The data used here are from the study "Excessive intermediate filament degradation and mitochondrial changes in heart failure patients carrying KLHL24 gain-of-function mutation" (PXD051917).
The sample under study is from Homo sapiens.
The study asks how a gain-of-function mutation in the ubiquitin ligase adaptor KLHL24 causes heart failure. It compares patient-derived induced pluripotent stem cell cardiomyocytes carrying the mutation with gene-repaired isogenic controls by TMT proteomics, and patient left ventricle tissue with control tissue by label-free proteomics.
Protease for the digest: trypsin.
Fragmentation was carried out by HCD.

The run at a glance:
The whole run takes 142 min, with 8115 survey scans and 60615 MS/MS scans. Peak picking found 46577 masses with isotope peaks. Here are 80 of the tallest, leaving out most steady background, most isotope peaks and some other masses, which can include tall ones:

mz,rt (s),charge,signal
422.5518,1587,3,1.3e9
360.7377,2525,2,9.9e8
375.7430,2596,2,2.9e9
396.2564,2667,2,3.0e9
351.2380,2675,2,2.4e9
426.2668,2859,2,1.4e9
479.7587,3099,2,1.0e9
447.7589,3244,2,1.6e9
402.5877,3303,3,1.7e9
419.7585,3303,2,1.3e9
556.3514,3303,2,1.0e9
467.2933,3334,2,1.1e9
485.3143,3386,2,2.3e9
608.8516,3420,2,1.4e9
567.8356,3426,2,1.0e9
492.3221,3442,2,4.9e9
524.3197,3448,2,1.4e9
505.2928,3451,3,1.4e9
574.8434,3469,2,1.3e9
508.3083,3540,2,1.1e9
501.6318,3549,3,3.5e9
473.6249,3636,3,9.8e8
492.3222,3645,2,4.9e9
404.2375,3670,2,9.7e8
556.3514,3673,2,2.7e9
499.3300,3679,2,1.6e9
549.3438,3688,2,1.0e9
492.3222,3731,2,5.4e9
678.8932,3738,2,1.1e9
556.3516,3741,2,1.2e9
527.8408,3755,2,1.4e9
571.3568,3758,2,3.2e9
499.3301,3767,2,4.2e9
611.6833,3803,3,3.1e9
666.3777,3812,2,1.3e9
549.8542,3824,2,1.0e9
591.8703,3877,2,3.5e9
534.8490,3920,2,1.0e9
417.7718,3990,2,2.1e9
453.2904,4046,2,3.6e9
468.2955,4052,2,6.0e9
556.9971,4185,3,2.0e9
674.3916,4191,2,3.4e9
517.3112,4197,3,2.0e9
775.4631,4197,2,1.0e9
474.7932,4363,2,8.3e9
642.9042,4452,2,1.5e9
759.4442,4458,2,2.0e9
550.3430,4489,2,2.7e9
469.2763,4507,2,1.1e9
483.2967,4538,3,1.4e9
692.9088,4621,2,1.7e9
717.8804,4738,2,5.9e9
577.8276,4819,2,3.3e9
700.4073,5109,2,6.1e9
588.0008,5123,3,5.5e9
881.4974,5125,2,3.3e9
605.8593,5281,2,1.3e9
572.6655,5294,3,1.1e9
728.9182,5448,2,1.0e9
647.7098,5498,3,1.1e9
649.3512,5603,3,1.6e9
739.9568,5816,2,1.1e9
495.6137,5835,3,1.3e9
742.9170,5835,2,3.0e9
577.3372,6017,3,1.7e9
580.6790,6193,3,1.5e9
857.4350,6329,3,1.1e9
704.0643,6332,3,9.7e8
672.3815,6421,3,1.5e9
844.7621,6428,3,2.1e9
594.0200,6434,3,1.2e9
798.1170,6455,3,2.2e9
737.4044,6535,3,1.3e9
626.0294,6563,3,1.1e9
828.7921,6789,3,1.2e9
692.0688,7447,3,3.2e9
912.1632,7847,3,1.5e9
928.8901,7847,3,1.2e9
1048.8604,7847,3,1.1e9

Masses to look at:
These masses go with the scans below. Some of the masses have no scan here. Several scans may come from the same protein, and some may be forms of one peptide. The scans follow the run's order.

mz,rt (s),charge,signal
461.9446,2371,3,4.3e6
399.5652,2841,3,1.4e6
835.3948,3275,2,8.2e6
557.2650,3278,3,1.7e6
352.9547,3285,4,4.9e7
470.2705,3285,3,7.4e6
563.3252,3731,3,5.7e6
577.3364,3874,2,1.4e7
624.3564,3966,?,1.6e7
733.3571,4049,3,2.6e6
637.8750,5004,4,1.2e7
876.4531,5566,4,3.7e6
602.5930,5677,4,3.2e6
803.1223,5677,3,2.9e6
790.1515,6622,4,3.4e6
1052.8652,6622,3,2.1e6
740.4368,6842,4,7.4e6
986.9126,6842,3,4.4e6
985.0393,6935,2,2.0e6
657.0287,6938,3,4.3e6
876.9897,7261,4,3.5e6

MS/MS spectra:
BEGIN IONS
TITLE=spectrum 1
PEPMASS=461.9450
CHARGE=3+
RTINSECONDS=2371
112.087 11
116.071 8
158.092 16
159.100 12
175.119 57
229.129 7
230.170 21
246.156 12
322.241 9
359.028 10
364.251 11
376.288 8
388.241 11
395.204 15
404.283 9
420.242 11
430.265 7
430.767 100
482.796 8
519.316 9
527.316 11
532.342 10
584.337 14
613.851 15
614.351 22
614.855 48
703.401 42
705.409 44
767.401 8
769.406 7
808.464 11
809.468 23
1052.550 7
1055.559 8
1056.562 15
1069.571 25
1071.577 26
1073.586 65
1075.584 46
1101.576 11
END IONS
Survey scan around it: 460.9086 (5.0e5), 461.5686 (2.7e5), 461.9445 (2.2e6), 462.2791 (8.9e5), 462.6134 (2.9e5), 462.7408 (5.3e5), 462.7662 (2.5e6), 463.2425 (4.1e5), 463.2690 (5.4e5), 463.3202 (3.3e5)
Sequence: (tmtpro)-DK(tmtpro)GQTAR [high]
From: DNA replication licensing factor MCM7 (MCM7, P33993) (or a close relative)
Fragment matches: 112.087 (imm(R-NH3)) | 158.092 (y1-NH3) | 175.119 (y1) | 229.129 (y2-NH3) | 246.156 (y2) | 420.242 (b1) | 482.796 (y6 2+) | 519.316 (b4 2+)

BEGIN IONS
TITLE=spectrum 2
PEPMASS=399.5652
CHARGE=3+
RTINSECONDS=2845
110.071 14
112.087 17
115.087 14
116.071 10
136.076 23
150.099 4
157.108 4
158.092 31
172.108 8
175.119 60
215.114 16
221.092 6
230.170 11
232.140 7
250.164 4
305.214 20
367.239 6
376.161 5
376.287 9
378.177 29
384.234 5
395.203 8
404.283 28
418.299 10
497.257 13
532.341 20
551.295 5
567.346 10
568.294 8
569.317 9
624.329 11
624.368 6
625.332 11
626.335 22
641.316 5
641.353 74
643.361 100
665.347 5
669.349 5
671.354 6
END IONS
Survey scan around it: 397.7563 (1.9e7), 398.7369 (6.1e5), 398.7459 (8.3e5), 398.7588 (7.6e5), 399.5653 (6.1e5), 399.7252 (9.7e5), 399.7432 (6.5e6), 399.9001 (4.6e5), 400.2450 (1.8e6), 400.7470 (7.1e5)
Sequence: (tmtpro)-LNPAANHR [very high]
From: Glycerophosphodiester phosphodiesterase 1 (GDE1, Q9NZC3)
Fragment matches: 110.071 (imm(H)) | 112.087 (imm(R-NH3)) | 157.108 (y1-H2O) | 158.092 (y1-NH3) | 175.119 (y1) | 305.214 (cleaved tag) | 418.299 (b1) | 497.257 (y4) | 532.341 (b2) | 568.294 (y5) | 665.347 (y6)

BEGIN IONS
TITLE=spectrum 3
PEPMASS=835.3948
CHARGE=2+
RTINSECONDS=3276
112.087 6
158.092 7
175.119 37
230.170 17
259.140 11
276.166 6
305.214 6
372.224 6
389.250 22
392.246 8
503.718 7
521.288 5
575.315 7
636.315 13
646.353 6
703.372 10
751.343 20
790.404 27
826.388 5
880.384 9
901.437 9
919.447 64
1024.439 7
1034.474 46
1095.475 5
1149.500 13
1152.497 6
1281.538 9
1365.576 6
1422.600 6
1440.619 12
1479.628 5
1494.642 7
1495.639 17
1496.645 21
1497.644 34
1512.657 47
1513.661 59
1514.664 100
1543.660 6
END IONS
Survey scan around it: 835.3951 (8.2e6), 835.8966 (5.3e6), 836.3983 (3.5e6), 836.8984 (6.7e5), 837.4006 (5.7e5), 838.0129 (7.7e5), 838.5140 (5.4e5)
Sequence: (tmtpro)-SEDDESGAGELTR [very high]
From: DNA replication licensing factor MCM7 (MCM7, P33993)
Fragment matches: 112.087 (imm(R-NH3)) | 158.092 (y1-NH3) | 175.119 (y1) | 259.140 (y2-NH3) | 276.166 (y2) | 305.214 (cleaved tag) | 372.224 (y3-NH3) | 389.250 (y3) | 392.246 (b1) | 521.288 (b2) | 575.315 (y5) | 636.315 (b3) | 646.353 (y6) | 703.372 (y7) | 751.343 (b4) | 790.404 (y8) | 826.388 (prec-H2O 2+) | 880.384 (b5) | 901.437 (y9-H2O) | 919.447 (y9) | 1024.439 (b7) | 1034.474 (y10) | 1095.475 (b8) | 1149.500 (y11) | 1152.497 (b9) | 1281.538 (b10)

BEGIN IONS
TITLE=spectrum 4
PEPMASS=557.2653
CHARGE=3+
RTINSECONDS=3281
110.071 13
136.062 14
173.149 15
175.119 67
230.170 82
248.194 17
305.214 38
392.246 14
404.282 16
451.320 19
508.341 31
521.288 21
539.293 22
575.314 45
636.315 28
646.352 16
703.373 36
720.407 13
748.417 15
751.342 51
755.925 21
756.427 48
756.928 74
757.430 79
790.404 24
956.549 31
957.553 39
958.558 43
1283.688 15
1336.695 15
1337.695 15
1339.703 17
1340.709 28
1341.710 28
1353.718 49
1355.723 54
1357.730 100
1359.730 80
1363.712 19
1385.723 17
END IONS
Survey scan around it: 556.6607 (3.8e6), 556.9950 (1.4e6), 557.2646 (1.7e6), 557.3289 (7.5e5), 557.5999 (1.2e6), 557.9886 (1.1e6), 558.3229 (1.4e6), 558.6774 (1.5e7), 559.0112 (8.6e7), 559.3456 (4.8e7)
Same neutral mass as scan 3, at another charge and at about the same time. Shared peaks include scan 3's b2, b3, b4, y1, y5, y6, y7 and y8.
Sequence: (tmtpro)-SEDDESGAGELTR [very high]
From: DNA replication licensing factor MCM7 (MCM7, P33993)
Fragment matches: 175.119 (y1) | 305.214 (cleaved tag) | 392.246 (b1) | 521.288 (b2) | 575.314 (y5) | 636.315 (b3) | 646.352 (y6) | 703.373 (y7) | 751.342 (b4) | 790.404 (y8)

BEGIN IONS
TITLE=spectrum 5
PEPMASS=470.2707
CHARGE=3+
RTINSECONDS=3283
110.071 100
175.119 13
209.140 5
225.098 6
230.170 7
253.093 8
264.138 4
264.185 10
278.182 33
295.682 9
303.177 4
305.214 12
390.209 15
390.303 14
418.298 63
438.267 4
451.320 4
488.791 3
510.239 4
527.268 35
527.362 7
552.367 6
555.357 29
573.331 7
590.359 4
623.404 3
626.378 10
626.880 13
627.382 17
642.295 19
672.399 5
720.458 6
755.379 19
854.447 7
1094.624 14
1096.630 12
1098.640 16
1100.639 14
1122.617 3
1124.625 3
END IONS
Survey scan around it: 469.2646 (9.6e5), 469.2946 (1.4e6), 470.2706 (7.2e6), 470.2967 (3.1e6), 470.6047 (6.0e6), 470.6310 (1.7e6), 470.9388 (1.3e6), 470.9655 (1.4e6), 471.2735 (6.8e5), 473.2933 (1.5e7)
Sequence: (tmtpro)-IHVIDHSGAR [very high]
From: Tubulin-folding cofactor B (TBCB, Q99426)
Fragment matches: 110.071 (imm(H)) | 175.119 (y1) | 225.098 (int(HS)) | 253.093 (int(DH)) | 264.138 (y5 2+) | 278.182 (b2 2+) | 303.177 (y3) | 305.214 (cleaved tag) | 390.209 (y4) | 390.303 (a1) | 418.298 (b1) | 510.239 (y5-NH3) | 527.268 (y5) | 527.362 (a2) | 555.357 (b2) | 642.295 (y6) | 755.379 (y7) | 854.447 (y8)

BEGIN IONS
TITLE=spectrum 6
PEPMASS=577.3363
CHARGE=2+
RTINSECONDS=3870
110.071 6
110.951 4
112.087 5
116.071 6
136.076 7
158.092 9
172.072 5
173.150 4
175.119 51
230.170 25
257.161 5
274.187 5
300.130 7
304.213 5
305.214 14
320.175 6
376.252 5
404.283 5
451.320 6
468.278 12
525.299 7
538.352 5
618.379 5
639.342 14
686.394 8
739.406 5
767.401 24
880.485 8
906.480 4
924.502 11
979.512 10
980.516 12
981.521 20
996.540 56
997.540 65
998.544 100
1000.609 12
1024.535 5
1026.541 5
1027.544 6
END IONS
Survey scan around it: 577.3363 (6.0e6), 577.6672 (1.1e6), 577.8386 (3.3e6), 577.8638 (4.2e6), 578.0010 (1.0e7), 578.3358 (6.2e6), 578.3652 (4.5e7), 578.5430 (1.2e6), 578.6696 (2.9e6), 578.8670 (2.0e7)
Sequence: (tmtpro)-YGNQLVR [very high]
From: DNA replication licensing factor MCM7 (MCM7, P33993)
Fragment matches: 112.087 (imm(R-NH3)) | 136.076 (imm(Y)) | 158.092 (y1-NH3) | 175.119 (y1) | 257.161 (y2-NH3) | 274.187 (y2) | 300.130 (int(GNQ)) | 305.214 (cleaved tag) | 468.278 (b1) | 525.299 (b2) | 639.342 (b3) | 686.394 (y6) | 739.406 (a4) | 767.401 (b4) | 880.485 (b5)

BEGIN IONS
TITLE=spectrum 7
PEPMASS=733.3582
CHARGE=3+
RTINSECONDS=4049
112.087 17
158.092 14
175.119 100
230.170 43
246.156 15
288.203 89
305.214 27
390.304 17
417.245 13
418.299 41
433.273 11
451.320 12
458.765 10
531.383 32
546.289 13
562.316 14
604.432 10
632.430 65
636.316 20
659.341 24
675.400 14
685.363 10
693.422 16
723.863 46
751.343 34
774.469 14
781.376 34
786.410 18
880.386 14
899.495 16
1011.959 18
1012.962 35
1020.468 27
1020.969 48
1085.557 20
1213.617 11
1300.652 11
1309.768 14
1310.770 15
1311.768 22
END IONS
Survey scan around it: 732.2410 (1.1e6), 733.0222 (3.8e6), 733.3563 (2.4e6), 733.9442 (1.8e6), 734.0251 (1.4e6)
Sequence: (tmtpro)-SEDDESGAGELTREELR at M+1 [very high]
From: DNA replication licensing factor MCM7 (MCM7, P33993)
Fragment matches: 112.087 (imm(R-NH3)) | 158.092 (y1-NH3) | 175.119 (y1) | 288.203 (y2) | 305.214 (cleaved tag) | 417.245 (y3) | 458.765 (y7 2+) | 546.289 (y4) | 636.316 (b3) | 659.341 (y12 2+) | 685.363 (y5-NH3) | 723.863 (y13 2+) | 751.343 (b4) | 781.376 (y14 2+) | 786.410 (y6-NH3) | 880.386 (b5) | 899.495 (y7-NH3) | 1085.557 (y9-NH3) | 1213.617 (y11-NH3) | 1300.652 (y12-NH3)

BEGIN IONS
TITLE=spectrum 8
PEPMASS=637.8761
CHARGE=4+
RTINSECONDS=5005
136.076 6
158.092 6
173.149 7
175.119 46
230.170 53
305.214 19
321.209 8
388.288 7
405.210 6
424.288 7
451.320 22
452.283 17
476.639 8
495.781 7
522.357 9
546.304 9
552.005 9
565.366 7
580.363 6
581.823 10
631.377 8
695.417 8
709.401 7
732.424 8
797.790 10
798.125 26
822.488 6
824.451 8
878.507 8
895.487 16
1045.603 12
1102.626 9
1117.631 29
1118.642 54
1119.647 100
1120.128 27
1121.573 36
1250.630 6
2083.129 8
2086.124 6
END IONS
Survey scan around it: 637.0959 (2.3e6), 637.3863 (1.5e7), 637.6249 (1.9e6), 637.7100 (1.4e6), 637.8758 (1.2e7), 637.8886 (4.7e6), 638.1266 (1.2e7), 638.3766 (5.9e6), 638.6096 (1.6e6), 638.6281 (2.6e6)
Sequence: (tmtpro)-K(tmtpro)EK(tmtpro)EPEYTLLTER [very high]
From: Double-stranded RNA-binding protein Staufen homolog 1 (STAU1, O95793)
Fragment matches: 136.076 (imm(Y)) | 158.092 (y1-NH3) | 175.119 (y1) | 305.214 (cleaved tag) | 405.210 (y3) | 476.639 (b4 3+) | 552.005 (b6 3+) | 631.377 (y5) | 732.424 (y6) | 895.487 (y7) | 1250.630 (y10)

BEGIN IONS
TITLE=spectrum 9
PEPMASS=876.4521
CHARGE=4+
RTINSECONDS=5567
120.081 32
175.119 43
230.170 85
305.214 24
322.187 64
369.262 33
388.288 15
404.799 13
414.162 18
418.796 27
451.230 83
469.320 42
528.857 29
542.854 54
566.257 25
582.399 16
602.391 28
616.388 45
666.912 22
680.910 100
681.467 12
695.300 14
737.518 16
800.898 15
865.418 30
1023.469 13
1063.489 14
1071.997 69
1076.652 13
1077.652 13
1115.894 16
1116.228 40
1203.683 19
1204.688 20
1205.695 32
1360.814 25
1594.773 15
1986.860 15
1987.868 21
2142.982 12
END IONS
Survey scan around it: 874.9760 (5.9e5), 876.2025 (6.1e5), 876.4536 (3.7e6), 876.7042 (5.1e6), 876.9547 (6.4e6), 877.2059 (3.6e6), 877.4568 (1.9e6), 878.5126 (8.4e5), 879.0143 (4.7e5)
Sequence: (tmtpro)-K(tmtpro)VTFFEPGSGDENGTSNK(tmtpro)EDEFR [very high]
From: Double-stranded RNA-binding protein Staufen homolog 1 (STAU1, O95793)
Fragment matches: 120.081 (imm(F)) | 175.119 (y1) | 305.214 (cleaved tag) | 322.187 (y2) | 369.262 (b1 2+) | 414.162 (int(PGSGD)) | 418.796 (b2 2+) | 451.230 (y3) | 469.320 (b3 2+) | 542.854 (b4 2+) | 566.257 (y4) | 616.388 (b5 2+) | 680.910 (b6 2+) | 695.300 (y5) | 737.518 (b1) | 800.898 (y11 2+) | 865.418 (y12 2+) | 1023.469 (y16 2+) | 1063.489 (y17-NH3 2+) | 1071.997 (y17 2+) | 1360.814 (b6) | 2142.982 (y17)

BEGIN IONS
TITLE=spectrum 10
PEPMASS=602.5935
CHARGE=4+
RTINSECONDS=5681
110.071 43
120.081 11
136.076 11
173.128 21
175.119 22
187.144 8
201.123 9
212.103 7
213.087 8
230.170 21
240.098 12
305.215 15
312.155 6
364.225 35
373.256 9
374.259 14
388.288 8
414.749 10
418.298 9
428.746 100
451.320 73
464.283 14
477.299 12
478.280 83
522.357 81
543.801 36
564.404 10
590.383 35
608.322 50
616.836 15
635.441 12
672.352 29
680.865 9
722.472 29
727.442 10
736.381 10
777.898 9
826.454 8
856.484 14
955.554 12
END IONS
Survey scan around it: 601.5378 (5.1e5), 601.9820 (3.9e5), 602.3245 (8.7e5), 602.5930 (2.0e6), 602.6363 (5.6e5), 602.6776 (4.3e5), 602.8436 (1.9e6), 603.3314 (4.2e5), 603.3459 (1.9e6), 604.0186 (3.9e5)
Sequence: (tmtpro)-TAIHEVMEQQTISIAK(tmtpro) [very high]
From: DNA replication licensing factor MCM7 (MCM7, P33993)
Fragment matches: 110.071 (imm(H)) | 173.128 (int(IS-CO)) | 201.123 (int(IS)) | 305.215 (cleaved tag) | 364.225 (b4 2+) | 428.746 (b5 2+) | 451.320 (y1) | 477.299 (b2) | 478.280 (b6 2+) | 522.357 (y2) | 543.801 (b7 2+) | 590.383 (b3) | 608.322 (b8 2+) | 635.441 (y3) | 672.352 (b9 2+) | 722.472 (y4) | 727.442 (b4) | 736.381 (b10 2+) | 777.898 (b11-H2O 2+) | 856.484 (b5) | 955.554 (b6)

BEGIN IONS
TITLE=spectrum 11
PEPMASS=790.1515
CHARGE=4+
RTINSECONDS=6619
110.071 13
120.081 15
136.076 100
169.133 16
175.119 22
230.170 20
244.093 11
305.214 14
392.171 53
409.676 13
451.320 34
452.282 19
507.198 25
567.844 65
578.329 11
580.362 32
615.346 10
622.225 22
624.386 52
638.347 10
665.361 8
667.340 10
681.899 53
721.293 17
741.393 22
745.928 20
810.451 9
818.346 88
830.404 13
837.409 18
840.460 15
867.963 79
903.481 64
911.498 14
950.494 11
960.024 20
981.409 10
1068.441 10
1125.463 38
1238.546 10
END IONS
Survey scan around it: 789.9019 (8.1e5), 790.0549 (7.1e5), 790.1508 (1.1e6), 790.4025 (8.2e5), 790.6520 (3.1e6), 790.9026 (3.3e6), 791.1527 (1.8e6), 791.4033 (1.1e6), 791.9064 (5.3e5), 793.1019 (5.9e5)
Sequence: (tmtpro)-FYSK(tmtpro)LDQEDALLGSYPVDDGC(cam)R at M+1 [very high]
From: Tubulin-folding cofactor B (TBCB, Q99426)
Fragment matches: 120.081 (imm(F)) | 136.076 (imm(Y)) | 175.119 (y1) | 244.093 (int(DQ)) | 305.214 (cleaved tag) | 392.171 (y3) | 409.676 (y7 2+) | 452.282 (b1) | 507.198 (y4) | 567.844 (b4 2+) | 615.346 (b2) | 622.225 (y5) | 624.386 (b5 2+) | 681.899 (b6 2+) | 721.293 (y6) | 745.928 (b7 2+) | 810.451 (b8 2+) | 818.346 (y7) | 867.963 (b9 2+) | 903.481 (b10 2+) | 960.024 (b11 2+) | 981.409 (y8) | 1068.441 (y9) | 1125.463 (y10) | 1238.546 (y11)

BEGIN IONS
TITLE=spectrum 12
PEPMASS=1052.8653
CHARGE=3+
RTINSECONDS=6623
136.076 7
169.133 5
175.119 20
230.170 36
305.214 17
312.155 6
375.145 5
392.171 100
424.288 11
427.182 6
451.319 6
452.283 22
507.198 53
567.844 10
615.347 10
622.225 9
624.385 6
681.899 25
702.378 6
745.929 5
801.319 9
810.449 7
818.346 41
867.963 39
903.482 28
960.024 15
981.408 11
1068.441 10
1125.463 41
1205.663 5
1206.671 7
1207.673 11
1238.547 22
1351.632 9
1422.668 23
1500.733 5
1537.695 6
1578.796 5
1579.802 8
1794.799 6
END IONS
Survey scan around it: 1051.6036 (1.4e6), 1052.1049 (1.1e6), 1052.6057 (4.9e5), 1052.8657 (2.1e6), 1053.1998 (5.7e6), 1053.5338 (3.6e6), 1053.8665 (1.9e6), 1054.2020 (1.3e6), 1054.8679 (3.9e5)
Sequence: (tmtpro)-FYSK(tmtpro)LDQEDALLGSYPVDDGC(cam)R [very high]
From: Tubulin-folding cofactor B (TBCB, Q99426)
Fragment matches: 136.076 (imm(Y)) | 175.119 (y1) | 305.214 (cleaved tag) | 312.155 (int(PVD)) | 375.145 (y3-NH3) | 392.171 (y3) | 424.288 (a1) | 427.182 (int(PVDD)) | 452.283 (b1) | 507.198 (y4) | 567.844 (b4 2+) | 615.347 (b2) | 622.225 (y5) | 624.385 (b5 2+) | 681.899 (b6 2+) | 702.378 (b3) | 745.929 (b7 2+) | 801.319 (y7-NH3) | 810.449 (b8 2+) | 818.346 (y7) | 867.963 (b9 2+) | 903.482 (b10 2+) | 960.024 (b11 2+) | 981.408 (y8) | 1068.441 (y9) | 1125.463 (y10) | 1238.547 (y11) | 1351.632 (y12) | 1422.668 (y13) | 1537.695 (y14) | 1578.796 (prec 2+) | 1794.799 (y16)

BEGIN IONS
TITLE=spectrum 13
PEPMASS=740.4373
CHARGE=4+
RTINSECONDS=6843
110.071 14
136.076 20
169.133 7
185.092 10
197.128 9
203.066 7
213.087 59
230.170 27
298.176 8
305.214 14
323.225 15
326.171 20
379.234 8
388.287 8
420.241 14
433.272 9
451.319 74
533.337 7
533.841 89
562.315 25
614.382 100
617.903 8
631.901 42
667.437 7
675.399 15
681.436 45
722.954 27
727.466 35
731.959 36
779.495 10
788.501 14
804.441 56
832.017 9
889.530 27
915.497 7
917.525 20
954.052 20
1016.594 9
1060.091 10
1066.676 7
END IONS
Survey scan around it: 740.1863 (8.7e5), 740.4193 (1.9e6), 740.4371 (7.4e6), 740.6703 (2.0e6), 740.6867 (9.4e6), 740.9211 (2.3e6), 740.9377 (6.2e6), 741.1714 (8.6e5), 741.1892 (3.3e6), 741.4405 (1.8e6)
Sequence: (tmtpro)-DLTK(tmtpro)PVVTISDEPDILYK(tmtpro) [very high]
From: Small ribosomal subunit protein uS10m (MRPS10, P82664)
Fragment matches: 136.076 (imm(Y)) | 169.133 (int(PV-CO)) | 185.092 (int(PD-CO)) | 197.128 (int(PV)) | 203.066 (int(SD)) | 213.087 (int(PD)) | 305.214 (cleaved tag) | 326.171 (int(PDI)) | 420.241 (b1) | 451.319 (y1) | 533.841 (b4 2+) | 614.382 (y2) | 631.901 (b6 2+) | 681.436 (b7 2+) | 722.954 (b8-H2O 2+) | 727.466 (y3) | 731.959 (b8 2+) | 779.495 (b9-H2O 2+) | 788.501 (b9 2+) | 832.017 (b10 2+) | 889.530 (b11 2+) | 954.052 (b12 2+) | 1060.091 (b14 2+) | 1066.676 (b4)

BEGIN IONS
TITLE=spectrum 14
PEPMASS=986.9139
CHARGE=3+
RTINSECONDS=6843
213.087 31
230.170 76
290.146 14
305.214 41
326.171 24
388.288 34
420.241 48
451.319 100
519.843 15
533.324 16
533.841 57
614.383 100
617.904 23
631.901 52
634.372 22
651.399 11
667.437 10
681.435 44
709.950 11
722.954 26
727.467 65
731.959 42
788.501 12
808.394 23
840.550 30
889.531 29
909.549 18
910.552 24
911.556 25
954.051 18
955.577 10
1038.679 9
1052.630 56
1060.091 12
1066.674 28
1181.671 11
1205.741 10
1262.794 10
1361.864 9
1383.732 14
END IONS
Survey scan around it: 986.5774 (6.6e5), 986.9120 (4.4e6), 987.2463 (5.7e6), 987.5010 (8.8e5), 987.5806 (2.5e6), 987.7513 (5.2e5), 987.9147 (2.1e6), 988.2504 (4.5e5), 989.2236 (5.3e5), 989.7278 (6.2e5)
Same neutral mass as scan 13, at another charge and at about the same time. Recurring here: that scan's b8 2+, b9 2+, b11 2+, b12 2+, b14 2+, y1, y2 and y3.
Sequence: (tmtpro)-DLTK(tmtpro)PVVTISDEPDILYK(tmtpro) [very high]
From: Small ribosomal subunit protein uS10m (MRPS10, P82664)
Fragment matches: 213.087 (int(PD)) | 305.214 (cleaved tag) | 326.171 (int(PDI)) | 420.241 (b1) | 451.319 (y1) | 533.324 (b2) | 533.841 (b4 2+) | 614.383 (y2) | 631.901 (b6 2+) | 634.372 (b3) | 681.435 (b7 2+) | 722.954 (b8-H2O 2+) | 727.467 (y3) | 731.959 (b8 2+) | 788.501 (b9 2+) | 840.550 (y4) | 889.531 (b11 2+) | 954.051 (b12 2+) | 955.577 (y5) | 1038.679 (a4) | 1052.630 (y6) | 1060.091 (b14 2+) | 1066.674 (b4) | 1181.671 (y7) | 1262.794 (b6) | 1361.864 (b7) | 1383.732 (y9)

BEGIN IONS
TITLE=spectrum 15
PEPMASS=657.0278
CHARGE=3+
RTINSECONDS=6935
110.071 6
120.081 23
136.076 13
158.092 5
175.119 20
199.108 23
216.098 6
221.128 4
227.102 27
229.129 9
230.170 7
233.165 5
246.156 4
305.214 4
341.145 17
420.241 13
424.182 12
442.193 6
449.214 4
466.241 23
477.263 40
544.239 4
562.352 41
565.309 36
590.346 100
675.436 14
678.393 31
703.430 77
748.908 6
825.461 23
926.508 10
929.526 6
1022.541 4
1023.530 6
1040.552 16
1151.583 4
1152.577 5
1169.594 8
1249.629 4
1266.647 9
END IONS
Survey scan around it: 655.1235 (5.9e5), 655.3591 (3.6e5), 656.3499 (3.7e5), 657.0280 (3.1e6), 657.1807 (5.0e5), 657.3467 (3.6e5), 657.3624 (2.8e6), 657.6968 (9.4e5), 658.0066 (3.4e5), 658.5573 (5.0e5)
Sequence: (tmtpro)-DGLLPENTFIVGYAR [very high]
From: Glucose-6-phosphate 1-dehydrogenase (G6PD, P11413)
Fragment matches: 120.081 (imm(F)) | 136.076 (imm(Y)) | 158.092 (y1-NH3) | 175.119 (y1) | 199.108 (int(PE-CO)) | 216.098 (int(NT)) | 227.102 (int(PE)) | 229.129 (y2-NH3) | 246.156 (y2) | 305.214 (cleaved tag) | 341.145 (int(PEN)) | 420.241 (b1) | 442.193 (int(PENT)) | 449.214 (y4-NH3) | 466.241 (y4) | 477.263 (b2) | 562.352 (a3) | 565.309 (y5) | 590.346 (b3) | 675.436 (a4) | 678.393 (y6) | 703.430 (b4) | 825.461 (y7) | 926.508 (y8) | 929.526 (b6) | 1022.541 (y9-H2O) | 1023.530 (y9-NH3) | 1040.552 (y9) | 1151.583 (y10-H2O) | 1152.577 (y10-NH3) | 1169.594 (y10) | 1249.629 (y11-NH3) | 1266.647 (y11)

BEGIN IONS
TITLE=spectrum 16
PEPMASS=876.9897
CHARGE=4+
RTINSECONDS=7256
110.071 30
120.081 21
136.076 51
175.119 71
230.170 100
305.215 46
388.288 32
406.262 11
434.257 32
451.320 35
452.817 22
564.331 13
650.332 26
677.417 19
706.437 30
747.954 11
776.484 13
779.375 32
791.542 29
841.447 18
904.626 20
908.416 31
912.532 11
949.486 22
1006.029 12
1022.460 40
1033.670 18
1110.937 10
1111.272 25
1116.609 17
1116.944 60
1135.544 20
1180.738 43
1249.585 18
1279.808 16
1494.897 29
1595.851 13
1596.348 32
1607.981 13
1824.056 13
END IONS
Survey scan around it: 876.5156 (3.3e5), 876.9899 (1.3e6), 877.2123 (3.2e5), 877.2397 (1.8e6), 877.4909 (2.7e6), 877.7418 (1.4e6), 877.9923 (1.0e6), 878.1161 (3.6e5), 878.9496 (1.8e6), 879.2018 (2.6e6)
Sequence: (tmtpro)-ESEEENLNK(tmtpro)SEISQVFEIALK(tmtpro)R [very high]
From: Double-stranded RNA-binding protein Staufen homolog 1 (STAU1, O95793)
Fragment matches: 120.081 (imm(F)) | 175.119 (y1) | 305.215 (cleaved tag) | 406.262 (a1) | 434.257 (b1) | 452.817 (y5 2+) | 650.332 (b3) | 747.954 (y10 2+) | 779.375 (b4) | 791.542 (y4) | 841.447 (b9 2+) | 904.626 (y5) | 908.416 (b5) | 912.532 (y13 2+) | 949.486 (b11 2+) | 1006.029 (b12 2+) | 1022.460 (b6) | 1033.670 (y6) | 1110.937 (b21 3+) | 1111.272 (b21 3+ isotope) | 1135.544 (b7) | 1180.738 (y7) | 1249.585 (b8) | 1279.808 (y8) | 1494.897 (y10) | 1607.981 (y11) | 1824.056 (y13)

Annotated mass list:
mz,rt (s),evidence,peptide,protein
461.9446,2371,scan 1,(tmtpro)-DK(tmtpro)GQTAR,MCM7 (or a close relative)
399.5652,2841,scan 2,(tmtpro)-LNPAANHR,GDE1
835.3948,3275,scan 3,(tmtpro)-SEDDESGAGELTR,MCM7
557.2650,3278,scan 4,(tmtpro)-SEDDESGAGELTR,MCM7
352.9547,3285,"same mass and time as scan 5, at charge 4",(tmtpro)-IHVIDHSGAR,TBCB
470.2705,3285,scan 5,(tmtpro)-IHVIDHSGAR,TBCB
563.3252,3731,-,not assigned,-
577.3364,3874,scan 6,(tmtpro)-YGNQLVR,MCM7
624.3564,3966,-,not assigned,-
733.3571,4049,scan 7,(tmtpro)-SEDDESGAGELTREELR at M+1,MCM7
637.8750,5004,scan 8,(tmtpro)-K(tmtpro)EK(tmtpro)EPEYTLLTER,STAU1
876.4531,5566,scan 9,(tmtpro)-K(tmtpro)VTFFEPGSGDENGTSNK(tmtpro)EDEFR,STAU1
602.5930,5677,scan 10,(tmtpro)-TAIHEVMEQQTISIAK(tmtpro),MCM7
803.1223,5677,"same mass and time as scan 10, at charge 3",(tmtpro)-TAIHEVMEQQTISIAK(tmtpro),MCM7
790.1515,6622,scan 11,(tmtpro)-FYSK(tmtpro)LDQEDALLGSYPVDDGC(cam)R at M+1,TBCB
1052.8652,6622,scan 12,(tmtpro)-FYSK(tmtpro)LDQEDALLGSYPVDDGC(cam)R,TBCB
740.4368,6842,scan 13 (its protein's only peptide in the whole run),(tmtpro)-DLTK(tmtpro)PVVTISDEPDILYK(tmtpro),MRPS10 (rests on one peptide)
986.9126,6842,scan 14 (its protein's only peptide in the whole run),(tmtpro)-DLTK(tmtpro)PVVTISDEPDILYK(tmtpro),MRPS10 (rests on one peptide)
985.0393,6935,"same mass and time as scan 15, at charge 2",(tmtpro)-DGLLPENTFIVGYAR,G6PD
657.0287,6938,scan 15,(tmtpro)-DGLLPENTFIVGYAR,G6PD
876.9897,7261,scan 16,(tmtpro)-ESEEENLNK(tmtpro)SEISQVFEIALK(tmtpro)R,STAU1

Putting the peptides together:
- Scans 1, 3, 4, 6, 7 and 10: 5 peptides of DNA replication licensing factor MCM7 (MCM7, P33993). These scans cover residues 33-39, 309-325, 456-471 and 647-653 of its 719 residues. 1 of the peptides could also come from a close relative.
- Scans 5, 11 and 12: 2 peptides of Tubulin-folding cofactor B (TBCB, Q99426). These scans cover residues 63-94 of its 244 residues.
- Scans 8, 9 and 16: 3 peptides of Double-stranded RNA-binding protein Staufen homolog 1 (STAU1, O95793). These scans cover residues 175-196, 299-311 and 382-404 of its 577 residues.